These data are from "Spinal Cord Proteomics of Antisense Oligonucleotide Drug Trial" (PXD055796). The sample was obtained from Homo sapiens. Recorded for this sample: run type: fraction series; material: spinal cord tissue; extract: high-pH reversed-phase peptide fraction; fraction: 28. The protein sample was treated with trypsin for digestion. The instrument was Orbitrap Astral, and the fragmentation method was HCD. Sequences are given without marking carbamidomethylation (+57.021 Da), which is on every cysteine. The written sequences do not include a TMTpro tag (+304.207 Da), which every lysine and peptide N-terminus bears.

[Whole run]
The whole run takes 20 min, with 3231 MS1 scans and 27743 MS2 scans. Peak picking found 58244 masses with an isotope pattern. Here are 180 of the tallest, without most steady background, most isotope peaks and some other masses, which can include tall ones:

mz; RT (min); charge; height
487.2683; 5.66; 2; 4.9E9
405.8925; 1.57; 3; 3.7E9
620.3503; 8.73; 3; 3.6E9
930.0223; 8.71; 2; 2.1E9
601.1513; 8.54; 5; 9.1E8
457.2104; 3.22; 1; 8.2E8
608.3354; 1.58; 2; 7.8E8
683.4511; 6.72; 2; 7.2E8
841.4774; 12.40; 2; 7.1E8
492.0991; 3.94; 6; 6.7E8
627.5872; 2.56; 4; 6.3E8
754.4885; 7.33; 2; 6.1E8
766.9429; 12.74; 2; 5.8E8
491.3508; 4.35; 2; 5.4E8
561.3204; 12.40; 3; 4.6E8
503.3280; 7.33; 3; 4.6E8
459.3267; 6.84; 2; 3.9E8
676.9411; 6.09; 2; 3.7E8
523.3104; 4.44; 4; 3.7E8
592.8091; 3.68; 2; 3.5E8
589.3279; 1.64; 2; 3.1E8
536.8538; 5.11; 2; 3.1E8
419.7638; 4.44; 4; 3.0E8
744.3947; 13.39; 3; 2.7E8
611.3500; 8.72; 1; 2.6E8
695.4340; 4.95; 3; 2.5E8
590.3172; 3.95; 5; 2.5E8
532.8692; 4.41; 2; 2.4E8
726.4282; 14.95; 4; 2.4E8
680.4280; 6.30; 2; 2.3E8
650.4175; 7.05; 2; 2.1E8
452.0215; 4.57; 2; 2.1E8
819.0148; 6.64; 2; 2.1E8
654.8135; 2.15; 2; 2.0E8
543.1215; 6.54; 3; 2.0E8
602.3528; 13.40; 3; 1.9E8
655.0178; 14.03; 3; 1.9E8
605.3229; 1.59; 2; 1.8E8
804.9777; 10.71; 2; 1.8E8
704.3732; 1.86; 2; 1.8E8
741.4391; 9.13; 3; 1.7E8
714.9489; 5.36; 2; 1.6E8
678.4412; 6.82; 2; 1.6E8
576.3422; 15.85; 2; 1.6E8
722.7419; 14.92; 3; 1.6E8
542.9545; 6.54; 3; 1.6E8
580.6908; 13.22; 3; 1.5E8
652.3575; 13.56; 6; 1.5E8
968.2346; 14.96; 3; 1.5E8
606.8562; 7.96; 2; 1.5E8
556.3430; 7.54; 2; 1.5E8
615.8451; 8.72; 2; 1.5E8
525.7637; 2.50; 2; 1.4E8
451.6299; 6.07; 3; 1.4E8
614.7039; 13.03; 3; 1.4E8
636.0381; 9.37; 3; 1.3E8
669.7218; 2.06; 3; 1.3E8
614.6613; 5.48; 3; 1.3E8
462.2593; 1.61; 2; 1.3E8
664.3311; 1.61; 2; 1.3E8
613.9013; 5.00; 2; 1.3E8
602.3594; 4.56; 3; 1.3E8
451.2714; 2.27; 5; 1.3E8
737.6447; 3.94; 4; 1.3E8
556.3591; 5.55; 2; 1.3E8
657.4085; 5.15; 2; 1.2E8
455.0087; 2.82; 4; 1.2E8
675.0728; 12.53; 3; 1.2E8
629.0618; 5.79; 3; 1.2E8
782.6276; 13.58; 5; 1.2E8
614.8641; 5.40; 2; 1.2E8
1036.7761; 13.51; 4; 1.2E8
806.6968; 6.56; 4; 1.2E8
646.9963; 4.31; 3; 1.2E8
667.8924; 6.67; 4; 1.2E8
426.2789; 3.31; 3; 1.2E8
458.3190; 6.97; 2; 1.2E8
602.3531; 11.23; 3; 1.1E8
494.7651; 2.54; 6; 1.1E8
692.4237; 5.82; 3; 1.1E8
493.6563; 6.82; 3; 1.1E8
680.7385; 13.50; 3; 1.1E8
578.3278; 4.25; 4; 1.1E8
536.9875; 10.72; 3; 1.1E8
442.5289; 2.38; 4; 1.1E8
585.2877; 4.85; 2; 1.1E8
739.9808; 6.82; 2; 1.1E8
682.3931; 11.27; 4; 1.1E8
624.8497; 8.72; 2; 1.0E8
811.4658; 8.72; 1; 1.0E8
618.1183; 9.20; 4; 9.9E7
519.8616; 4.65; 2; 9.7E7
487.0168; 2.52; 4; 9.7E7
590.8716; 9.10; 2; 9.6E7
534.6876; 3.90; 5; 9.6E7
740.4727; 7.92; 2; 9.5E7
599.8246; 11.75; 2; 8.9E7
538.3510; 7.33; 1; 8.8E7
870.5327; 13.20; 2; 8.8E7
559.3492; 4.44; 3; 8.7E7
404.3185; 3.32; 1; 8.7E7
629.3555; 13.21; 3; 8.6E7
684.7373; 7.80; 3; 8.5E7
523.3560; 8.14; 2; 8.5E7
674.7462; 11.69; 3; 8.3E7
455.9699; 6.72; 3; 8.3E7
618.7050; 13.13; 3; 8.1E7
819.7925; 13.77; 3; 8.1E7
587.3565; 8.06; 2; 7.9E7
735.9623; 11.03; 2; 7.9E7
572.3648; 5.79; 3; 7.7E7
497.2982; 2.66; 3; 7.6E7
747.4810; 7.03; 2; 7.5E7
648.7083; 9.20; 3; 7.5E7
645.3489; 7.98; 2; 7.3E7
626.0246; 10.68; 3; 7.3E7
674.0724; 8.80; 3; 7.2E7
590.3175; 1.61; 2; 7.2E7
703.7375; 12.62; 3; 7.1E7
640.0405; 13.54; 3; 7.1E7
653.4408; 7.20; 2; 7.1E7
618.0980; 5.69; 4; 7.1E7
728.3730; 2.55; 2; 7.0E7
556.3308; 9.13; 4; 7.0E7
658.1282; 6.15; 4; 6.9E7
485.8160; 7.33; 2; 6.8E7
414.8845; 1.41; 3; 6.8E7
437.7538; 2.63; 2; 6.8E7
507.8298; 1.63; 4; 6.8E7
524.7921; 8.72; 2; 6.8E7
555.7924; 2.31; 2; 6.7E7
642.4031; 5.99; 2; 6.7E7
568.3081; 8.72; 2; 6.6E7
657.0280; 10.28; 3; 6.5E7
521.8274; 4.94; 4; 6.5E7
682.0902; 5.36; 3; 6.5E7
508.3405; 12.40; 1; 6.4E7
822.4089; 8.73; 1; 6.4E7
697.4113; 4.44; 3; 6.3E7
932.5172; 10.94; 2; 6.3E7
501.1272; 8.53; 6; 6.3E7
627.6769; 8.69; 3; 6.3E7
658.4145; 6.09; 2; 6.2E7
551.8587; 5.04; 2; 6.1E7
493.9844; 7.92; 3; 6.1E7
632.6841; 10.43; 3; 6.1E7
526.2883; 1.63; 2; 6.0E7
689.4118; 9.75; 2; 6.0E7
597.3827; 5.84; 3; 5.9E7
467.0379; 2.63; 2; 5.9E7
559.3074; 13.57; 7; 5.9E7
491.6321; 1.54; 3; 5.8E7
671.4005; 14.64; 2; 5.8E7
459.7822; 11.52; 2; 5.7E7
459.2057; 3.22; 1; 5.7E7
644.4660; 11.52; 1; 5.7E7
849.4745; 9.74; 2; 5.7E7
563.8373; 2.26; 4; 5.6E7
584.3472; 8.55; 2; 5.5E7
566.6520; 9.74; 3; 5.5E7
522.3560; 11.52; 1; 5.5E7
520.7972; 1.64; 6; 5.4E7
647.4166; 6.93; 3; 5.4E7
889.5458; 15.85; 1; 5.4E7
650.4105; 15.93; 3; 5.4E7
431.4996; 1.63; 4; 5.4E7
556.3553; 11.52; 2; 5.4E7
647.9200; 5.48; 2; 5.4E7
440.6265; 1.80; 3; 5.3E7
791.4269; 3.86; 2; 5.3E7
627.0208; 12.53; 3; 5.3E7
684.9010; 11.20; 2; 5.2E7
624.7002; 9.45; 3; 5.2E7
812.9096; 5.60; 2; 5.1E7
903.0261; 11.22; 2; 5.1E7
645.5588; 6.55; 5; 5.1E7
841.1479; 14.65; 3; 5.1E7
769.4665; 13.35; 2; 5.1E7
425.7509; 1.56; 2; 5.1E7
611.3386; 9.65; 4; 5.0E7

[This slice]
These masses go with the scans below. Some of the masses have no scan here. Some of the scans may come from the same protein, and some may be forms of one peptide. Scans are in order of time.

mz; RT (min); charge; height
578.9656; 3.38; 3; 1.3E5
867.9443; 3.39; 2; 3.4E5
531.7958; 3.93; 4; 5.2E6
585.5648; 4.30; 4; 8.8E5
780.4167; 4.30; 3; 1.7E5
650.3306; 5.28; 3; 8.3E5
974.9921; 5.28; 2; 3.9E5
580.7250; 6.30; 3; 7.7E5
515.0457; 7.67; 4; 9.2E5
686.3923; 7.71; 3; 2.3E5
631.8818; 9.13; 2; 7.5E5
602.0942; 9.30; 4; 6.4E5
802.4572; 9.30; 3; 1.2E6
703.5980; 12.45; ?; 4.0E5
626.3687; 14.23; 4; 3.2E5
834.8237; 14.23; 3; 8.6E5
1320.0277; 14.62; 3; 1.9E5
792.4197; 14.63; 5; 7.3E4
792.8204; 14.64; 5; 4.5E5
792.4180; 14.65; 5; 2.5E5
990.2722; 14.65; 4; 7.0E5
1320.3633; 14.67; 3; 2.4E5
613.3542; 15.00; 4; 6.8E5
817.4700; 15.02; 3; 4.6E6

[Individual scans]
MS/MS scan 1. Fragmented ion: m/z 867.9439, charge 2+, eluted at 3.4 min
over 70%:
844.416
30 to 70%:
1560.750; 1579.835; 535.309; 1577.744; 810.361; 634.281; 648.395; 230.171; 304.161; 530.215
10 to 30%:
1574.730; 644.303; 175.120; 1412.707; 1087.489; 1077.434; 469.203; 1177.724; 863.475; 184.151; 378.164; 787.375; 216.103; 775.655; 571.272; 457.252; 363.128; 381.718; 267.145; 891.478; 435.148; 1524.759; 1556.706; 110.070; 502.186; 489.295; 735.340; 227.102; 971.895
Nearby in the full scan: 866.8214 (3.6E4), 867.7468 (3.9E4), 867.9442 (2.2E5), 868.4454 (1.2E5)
Top hit: TELNEPLSNEER (0.99)
Source protein: 14-3-3 protein gamma (YWHAG, P61981)
Assignments:
y1 175.120
y2 304.161
y4-NH3 530.215
b2 535.309
y5 634.281
b3 648.395
y7 844.416
b5 891.478
y9 1087.489
b11 1560.750

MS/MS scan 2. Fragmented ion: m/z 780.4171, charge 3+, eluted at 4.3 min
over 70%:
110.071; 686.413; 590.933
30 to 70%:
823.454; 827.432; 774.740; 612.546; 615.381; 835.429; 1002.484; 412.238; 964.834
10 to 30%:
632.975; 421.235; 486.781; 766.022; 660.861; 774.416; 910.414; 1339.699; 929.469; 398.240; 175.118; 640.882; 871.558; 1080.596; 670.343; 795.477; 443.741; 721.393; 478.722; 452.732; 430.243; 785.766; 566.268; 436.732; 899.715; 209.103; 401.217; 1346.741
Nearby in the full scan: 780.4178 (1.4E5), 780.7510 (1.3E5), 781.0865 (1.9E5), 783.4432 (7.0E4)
Top hit: INM(+15.99)AHLCVIGSHAVNGVAR (0.90)
Source protein: Glycogen phosphorylase, brain form (PYGB, P11216)
Assignments:
immonium H 110.071
y1 175.118
y8^2 412.238
b3-CH4SO 615.381
y13^2 670.343
b4-CH4SO 686.413
parent-H2O^3 774.416
parent-NH3^3 774.740
y8 823.454
b12^2 827.432
y11 1080.596
y13 1339.699

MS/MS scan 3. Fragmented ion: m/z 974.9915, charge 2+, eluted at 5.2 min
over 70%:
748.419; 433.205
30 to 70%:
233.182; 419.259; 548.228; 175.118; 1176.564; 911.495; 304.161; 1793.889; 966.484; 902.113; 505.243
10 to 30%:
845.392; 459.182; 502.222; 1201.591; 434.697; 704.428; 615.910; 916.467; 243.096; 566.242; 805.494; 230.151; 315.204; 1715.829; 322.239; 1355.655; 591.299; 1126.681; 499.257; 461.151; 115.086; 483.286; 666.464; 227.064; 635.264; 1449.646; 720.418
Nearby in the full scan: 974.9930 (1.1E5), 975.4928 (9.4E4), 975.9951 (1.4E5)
Top hit: NVTELNEPLSN(+0.98)EER (0.99)
Source protein: 14-3-3 protein gamma (YWHAG, P61981)
Assignments:
y1 175.118
y2 304.161
b1 419.259
y3 433.205
int SN(+0.98)EE 461.151
y4 548.228
y5 635.264
a4 720.418
b4 748.419
y7 845.392
parent-NH3^2 966.484
y10 1201.591

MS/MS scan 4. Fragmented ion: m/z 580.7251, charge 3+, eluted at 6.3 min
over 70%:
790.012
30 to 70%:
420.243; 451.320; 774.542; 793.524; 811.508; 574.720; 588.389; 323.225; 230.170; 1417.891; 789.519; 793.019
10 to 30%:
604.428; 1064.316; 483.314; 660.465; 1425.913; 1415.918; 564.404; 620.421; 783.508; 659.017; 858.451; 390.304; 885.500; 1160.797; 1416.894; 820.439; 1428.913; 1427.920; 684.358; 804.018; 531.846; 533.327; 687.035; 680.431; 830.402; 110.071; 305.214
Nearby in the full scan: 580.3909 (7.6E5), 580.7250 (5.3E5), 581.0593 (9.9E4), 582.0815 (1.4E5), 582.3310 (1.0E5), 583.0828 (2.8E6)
Top hit: DIKPIIK via the M+1 peak (0.50); else DIKPLLK via the M+1 peak (0.50)
The sequence fits with Ile and with Leu.
Source protein: Scaffold attachment factor B2 (SAFB2, Q14151) (or a close relative)
Assignments, assuming the first:
tag ion 305.214
b1 420.243
y1 451.320
b3^2 483.314
b4^2 531.846
b2 533.327
y2 564.404
parent-NH3^3 574.720
b5^2 588.389
y6^2 660.465
y4 774.542

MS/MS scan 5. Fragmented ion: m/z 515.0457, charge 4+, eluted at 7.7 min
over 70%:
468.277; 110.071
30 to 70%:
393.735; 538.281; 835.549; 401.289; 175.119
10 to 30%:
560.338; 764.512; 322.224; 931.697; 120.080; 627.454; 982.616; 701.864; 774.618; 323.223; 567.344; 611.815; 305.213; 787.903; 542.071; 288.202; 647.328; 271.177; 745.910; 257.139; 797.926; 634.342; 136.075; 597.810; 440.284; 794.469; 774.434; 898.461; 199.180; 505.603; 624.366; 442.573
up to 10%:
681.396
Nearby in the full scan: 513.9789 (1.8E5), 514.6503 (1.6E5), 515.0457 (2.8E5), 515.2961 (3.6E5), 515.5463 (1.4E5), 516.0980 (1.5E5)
Top hit: YVGGQEHFAHLLILR (0.99)
Source protein: Alpha-1-acid glycoprotein 1 (ORM1, P02763)
Assignments:
immonium H 110.071
immonium F 120.080
immonium Y 136.075
y1 175.119
y2-NH3 271.177
y2 288.202
tag ion 305.213
y3 401.289
a1 440.284
b1 468.277
b7^2 538.281
y9^2 560.338
b2 567.344
b8^2 611.815
b3 624.366
y5 627.454
b9^2 647.328
b4 681.396
y13^2 745.910
y6 764.512
y7 835.549
y8 982.616

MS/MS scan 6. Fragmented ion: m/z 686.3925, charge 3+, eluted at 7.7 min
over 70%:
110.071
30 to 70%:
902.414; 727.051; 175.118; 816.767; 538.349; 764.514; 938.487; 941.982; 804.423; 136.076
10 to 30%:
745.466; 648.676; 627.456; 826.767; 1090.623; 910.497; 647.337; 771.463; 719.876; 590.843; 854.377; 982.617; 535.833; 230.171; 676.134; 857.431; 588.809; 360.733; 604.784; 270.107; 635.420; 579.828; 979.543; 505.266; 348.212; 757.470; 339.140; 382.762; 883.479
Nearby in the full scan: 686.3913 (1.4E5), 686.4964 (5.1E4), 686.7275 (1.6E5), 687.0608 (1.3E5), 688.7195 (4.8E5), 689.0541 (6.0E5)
The same neutral mass as scan 5, at another charge and at about the same time. Recurring here: scan 5's b9^2, y1, y5, y6 and y8.
Top hit: YVGGQEHFAHLLILR (0.90)
Source protein: Alpha-1-acid glycoprotein 1 (ORM1, P02763)
Assignments:
immonium H 110.071
immonium Y 136.076
y1 175.118
y6^2 382.762
y5 627.456
b9^2 647.337
y6 764.514
a6 910.497
b6 938.487
y8 982.617

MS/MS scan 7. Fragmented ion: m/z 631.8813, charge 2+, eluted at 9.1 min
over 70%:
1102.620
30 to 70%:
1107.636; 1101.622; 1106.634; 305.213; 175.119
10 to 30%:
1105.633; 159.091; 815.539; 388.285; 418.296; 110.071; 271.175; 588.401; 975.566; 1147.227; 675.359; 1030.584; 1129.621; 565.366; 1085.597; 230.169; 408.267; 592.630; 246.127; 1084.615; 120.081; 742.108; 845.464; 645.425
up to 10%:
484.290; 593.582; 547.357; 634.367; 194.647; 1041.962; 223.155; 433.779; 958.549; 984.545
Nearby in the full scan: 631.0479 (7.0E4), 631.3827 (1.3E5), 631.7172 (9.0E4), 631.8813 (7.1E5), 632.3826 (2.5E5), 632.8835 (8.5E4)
Top hit: LGLGLGCLR (0.99)
Source protein: Tudor-interacting repair regulator protein (NUDT16L1, Q9BRJ7)
Assignments:
y1 175.119
y2-NH3 271.175
tag ion 305.213
b1 418.296
b3 588.401
b4 645.425
y6 675.359
b6 815.539
y8 845.464
b7 975.566

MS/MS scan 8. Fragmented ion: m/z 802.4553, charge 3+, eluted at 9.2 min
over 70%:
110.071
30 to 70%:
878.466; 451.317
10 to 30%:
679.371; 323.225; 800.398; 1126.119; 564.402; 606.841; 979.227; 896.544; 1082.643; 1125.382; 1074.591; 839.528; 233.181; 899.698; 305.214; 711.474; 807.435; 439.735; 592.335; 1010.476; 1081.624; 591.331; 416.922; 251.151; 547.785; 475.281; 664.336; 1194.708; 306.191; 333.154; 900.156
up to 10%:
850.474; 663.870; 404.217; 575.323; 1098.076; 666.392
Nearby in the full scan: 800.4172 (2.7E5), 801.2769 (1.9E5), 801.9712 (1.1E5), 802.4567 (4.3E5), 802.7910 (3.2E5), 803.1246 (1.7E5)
Top hit: TSWAGAPVHLGQGQFLK (0.99)
Source protein: Nestin (NES, P48681)
Assignments:
immonium H 110.071
int HL 251.151
tag ion 305.214
int GQF 333.154
y1 451.317
b2-H2O 475.281
y2 564.402
y9^2 666.392
b3 679.371
y3 711.474
b5 807.435
y4 839.528
a6 850.474
b6 878.466
y5 896.544
b8 1074.591
y7 1081.624
y8 1194.708

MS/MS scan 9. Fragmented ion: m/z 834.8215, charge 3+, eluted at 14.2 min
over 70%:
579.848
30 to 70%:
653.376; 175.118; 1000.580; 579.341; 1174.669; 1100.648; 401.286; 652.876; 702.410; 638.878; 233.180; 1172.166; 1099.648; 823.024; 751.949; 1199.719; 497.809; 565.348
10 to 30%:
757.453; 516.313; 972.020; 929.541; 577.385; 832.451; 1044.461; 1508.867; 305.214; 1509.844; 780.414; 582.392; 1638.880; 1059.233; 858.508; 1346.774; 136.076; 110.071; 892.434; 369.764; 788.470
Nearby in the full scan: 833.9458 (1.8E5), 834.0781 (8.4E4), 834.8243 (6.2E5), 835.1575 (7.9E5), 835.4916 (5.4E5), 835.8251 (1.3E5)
Top hit: KQEYFVVAATLQDIIR (0.99)
Source protein: Glycogen phosphorylase, brain form (PYGB, P11216) (or a close relative)
Assignments:
immonium Y 136.076
y1 175.118
tag ion 305.214
y3 401.286
b3^2 497.809
y4 516.313
b4^2 579.341
b5^2 652.876
b5^2 isotope 653.376
b6^2 702.410
b7^2 751.949
y6 757.453
y7 858.508
y8 929.541
y9 1000.580
y10 1099.648

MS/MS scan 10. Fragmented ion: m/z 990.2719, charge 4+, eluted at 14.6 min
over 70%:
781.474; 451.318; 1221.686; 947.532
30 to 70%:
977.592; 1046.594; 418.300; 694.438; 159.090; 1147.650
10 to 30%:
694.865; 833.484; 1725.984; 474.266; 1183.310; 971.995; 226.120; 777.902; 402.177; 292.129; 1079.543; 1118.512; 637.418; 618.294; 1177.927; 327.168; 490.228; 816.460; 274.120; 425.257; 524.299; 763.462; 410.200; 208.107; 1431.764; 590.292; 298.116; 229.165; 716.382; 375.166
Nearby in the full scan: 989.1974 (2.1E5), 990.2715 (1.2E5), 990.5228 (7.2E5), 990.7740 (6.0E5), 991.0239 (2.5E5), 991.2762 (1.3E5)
Top hit: IMGLNNVTSQSWQPQTYQICLVDPVSGSVK (0.90)
Source protein: Rab3 GTPase-activating protein non-catalytic subunit (RAB3GAP2, Q9H2M9)
Assignments:
immonium W 159.090
int QP 226.120
int SW 274.120
int YQ 292.129
int QSW 402.177
b1 418.300
y1 451.318
int PQTY 490.228
y3 637.418
y4 694.438
y5-H2O 763.462
y5 781.474
b5-NH3 816.460
b5 833.484
b6 947.532
y7 977.592
b7 1046.594
b8 1147.650
b11-H2O 1431.764

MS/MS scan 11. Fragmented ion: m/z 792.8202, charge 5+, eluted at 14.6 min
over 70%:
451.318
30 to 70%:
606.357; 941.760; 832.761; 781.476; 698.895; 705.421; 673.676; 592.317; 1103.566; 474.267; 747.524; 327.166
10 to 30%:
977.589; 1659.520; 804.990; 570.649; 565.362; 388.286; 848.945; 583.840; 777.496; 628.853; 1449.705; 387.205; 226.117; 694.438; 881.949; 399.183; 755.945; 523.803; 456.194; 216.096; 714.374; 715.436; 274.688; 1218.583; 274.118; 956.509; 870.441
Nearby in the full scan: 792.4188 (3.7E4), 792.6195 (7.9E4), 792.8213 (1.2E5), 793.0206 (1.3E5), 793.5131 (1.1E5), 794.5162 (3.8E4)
Top hit: IMGLNNVTSQSWQPQTYQICLVDPVSGSVK via the M+2 peak (0.60); else something else (0.40)
Source protein: Rab3 GTPase-activating protein non-catalytic subunit (RAB3GAP2, Q9H2M9), if the peptide is right
Assignments:
int PQT 327.166
int ICL 387.205
int DPVS 399.183
y1 451.318
b3 606.357
y4 694.438
y5 781.476
y7 977.589

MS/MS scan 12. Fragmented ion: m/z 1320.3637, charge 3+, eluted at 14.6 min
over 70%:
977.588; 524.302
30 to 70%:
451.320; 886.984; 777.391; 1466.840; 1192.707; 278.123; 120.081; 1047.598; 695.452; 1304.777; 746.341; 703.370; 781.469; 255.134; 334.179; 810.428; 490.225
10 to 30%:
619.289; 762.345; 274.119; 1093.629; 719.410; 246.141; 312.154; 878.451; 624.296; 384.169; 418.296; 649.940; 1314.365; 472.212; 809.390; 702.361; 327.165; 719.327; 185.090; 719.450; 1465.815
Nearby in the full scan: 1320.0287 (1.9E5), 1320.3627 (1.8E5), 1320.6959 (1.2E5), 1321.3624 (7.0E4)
Top hit: IMGLNNVTSQSWQPQTYQICLVDPVSGSVK via the M+1 peak (0.60); else something else (0.40)
Source protein: Rab3 GTPase-activating protein non-catalytic subunit (RAB3GAP2, Q9H2M9), if the peptide is right
Assignments:
int VDP 312.154
int PQT 327.165
b1 418.296
y1 451.320
int PQTY 490.225
b4 719.450
y5 781.469
y7 977.588
y10 1304.777
parent-NH3^3 1314.365

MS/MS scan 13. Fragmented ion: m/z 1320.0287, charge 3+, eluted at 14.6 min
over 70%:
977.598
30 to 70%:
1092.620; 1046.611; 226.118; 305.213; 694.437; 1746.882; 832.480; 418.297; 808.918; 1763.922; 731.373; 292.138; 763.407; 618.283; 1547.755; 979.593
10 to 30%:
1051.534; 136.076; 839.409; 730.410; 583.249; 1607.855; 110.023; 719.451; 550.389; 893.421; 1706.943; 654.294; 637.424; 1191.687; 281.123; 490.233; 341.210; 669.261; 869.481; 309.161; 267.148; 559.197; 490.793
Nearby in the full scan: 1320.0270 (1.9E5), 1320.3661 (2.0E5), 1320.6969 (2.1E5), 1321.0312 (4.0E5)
The same neutral mass as scan 10, in a different charge state and at about the same time. Shared peaks include scan 10's b1, b7, y3, y4 and y7.
Top hit: IMGLNNVTSQSWQPQTYQICLVDPVSGSVK (0.90)
Source protein: Rab3 GTPase-activating protein non-catalytic subunit (RAB3GAP2, Q9H2M9)
Assignments:
immonium Y 136.076
tag ion 305.213
b1 418.297
int PQTY 490.233
y2 550.389
y3 637.424
y4 694.437
b4 719.451
int PQTYQI 731.373
y7 977.598
b7 1046.611
y8 1092.620
y9 1191.687
b13-NH3 1746.882
b13 1763.922

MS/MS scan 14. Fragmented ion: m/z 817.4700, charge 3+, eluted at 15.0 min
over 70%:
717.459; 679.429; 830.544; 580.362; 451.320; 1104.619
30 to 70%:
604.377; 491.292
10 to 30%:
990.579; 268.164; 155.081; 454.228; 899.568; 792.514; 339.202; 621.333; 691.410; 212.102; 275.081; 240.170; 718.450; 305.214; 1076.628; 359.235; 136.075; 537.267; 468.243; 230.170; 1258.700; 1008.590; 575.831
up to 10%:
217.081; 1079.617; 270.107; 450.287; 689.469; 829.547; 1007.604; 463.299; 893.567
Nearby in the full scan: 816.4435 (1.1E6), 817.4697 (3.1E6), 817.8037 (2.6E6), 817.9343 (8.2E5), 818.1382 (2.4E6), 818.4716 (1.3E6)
Top hit: WLLLCNPGLADTIVEK (0.99)
Source protein: Glycogen phosphorylase, brain form (PYGB, P11216)
Assignments:
int PG 155.081
int NP 212.102
int DT 217.081
int PGL 268.164
int CN 275.081
tag ion 305.214
int PGLA 339.202
y1 451.320
int PGLAD 454.228
a1 463.299
b1 491.292
y2 580.362
b2 604.377
y3 679.429
a3 689.469
b3 717.459
y4 792.514
b4 830.544
y5 893.567
b5 990.579
y6 1008.590
a6 1076.628
y7 1079.617
b6 1104.619
b8 1258.700

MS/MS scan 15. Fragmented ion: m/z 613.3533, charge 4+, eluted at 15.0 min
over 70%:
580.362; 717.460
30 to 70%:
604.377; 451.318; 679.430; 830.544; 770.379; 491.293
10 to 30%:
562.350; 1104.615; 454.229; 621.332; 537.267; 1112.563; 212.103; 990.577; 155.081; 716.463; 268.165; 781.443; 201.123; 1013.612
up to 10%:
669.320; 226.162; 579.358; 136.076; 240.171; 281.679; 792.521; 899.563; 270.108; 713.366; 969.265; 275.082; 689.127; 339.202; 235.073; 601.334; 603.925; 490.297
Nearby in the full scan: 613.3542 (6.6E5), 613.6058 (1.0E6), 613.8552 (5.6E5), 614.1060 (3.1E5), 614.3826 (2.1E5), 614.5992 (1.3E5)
The same neutral mass as scan 14, in a different charge state and at about the same time. Recurring here: scan 14's b3, b4, b5, b6, y1, y2, y3 and y4.
Top hit: WLLLCNPGLADTIVEK (0.99)
Source protein: Glycogen phosphorylase, brain form (PYGB, P11216)
Assignments:
int PG 155.081
int NP 212.103
y1^2 226.162
int PGL 268.165
int CN 275.082
y2-H2O^2 281.679
int PGLA 339.202
y1 451.318
int PGLAD 454.229
b1 491.293
y2-H2O 562.350
y2 580.362
b2 604.377
y3 679.430
b3 717.460
y4 792.521
b4 830.544
b5 990.577
b6 1104.615

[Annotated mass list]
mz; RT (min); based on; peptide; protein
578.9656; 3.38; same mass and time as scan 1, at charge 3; TELNEPLSNEER; YWHAG
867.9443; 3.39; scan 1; TELNEPLSNEER; YWHAG
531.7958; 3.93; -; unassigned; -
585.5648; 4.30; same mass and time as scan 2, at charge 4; INM(+15.99)AHLCVIGSHAVNGVAR; PYGB
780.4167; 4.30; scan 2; INM(+15.99)AHLCVIGSHAVNGVAR; PYGB
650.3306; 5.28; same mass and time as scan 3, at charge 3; NVTELNEPLSN(+0.98)EER; YWHAG
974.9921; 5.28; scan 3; NVTELNEPLSN(+0.98)EER; YWHAG
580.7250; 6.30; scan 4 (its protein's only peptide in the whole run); DIKPIIK via the M+1 peak (I or L uncertain); SAFB2 (or a close relative) (rests on one peptide)
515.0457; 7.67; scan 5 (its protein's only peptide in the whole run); YVGGQEHFAHLLILR; ORM1 (rests on one peptide)
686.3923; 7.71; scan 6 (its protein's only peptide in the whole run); YVGGQEHFAHLLILR; ORM1 (rests on one peptide)
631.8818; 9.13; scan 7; LGLGLGCLR; NUDT16L1
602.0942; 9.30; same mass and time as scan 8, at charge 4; TSWAGAPVHLGQGQFLK; NES
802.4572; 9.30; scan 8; TSWAGAPVHLGQGQFLK; NES
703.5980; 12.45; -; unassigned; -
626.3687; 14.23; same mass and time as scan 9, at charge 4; KQEYFVVAATLQDIIR; PYGB (or a close relative)
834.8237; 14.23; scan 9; KQEYFVVAATLQDIIR; PYGB (or a close relative)
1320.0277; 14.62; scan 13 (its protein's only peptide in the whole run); IMGLNNVTSQSWQPQTYQICLVDPVSGSVK; RAB3GAP2 (rests on one peptide)
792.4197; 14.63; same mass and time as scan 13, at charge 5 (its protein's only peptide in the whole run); IMGLNNVTSQSWQPQTYQICLVDPVSGSVK; RAB3GAP2 (rests on one peptide)
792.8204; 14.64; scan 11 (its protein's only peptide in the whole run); IMGLNNVTSQSWQPQTYQICLVDPVSGSVK via the M+2 peak (uncertain); RAB3GAP2, if the peptide is right (rests on one peptide)
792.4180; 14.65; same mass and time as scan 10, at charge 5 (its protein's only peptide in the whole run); IMGLNNVTSQSWQPQTYQICLVDPVSGSVK; RAB3GAP2 (rests on one peptide)
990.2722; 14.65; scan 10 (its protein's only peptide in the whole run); IMGLNNVTSQSWQPQTYQICLVDPVSGSVK; RAB3GAP2 (rests on one peptide)
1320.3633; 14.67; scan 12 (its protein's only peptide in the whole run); IMGLNNVTSQSWQPQTYQICLVDPVSGSVK via the M+1 peak (uncertain); RAB3GAP2, if the peptide is right (rests on one peptide)
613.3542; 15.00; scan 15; WLLLCNPGLADTIVEK; PYGB
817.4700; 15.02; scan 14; WLLLCNPGLADTIVEK; PYGB

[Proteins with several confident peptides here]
- Scans 1 and 3: 2 peptides of 14-3-3 protein gamma (YWHAG, P61981). These scans cover residues 29-42 of its 247 residues.
- Scans 2, 9, 14 and 15: 3 peptides of Glycogen phosphorylase, brain form (PYGB, P11216). These scans cover residues 295-310, 440-458 and 492-507 of its 843 residues. 1 of the peptides could also come from a close relative.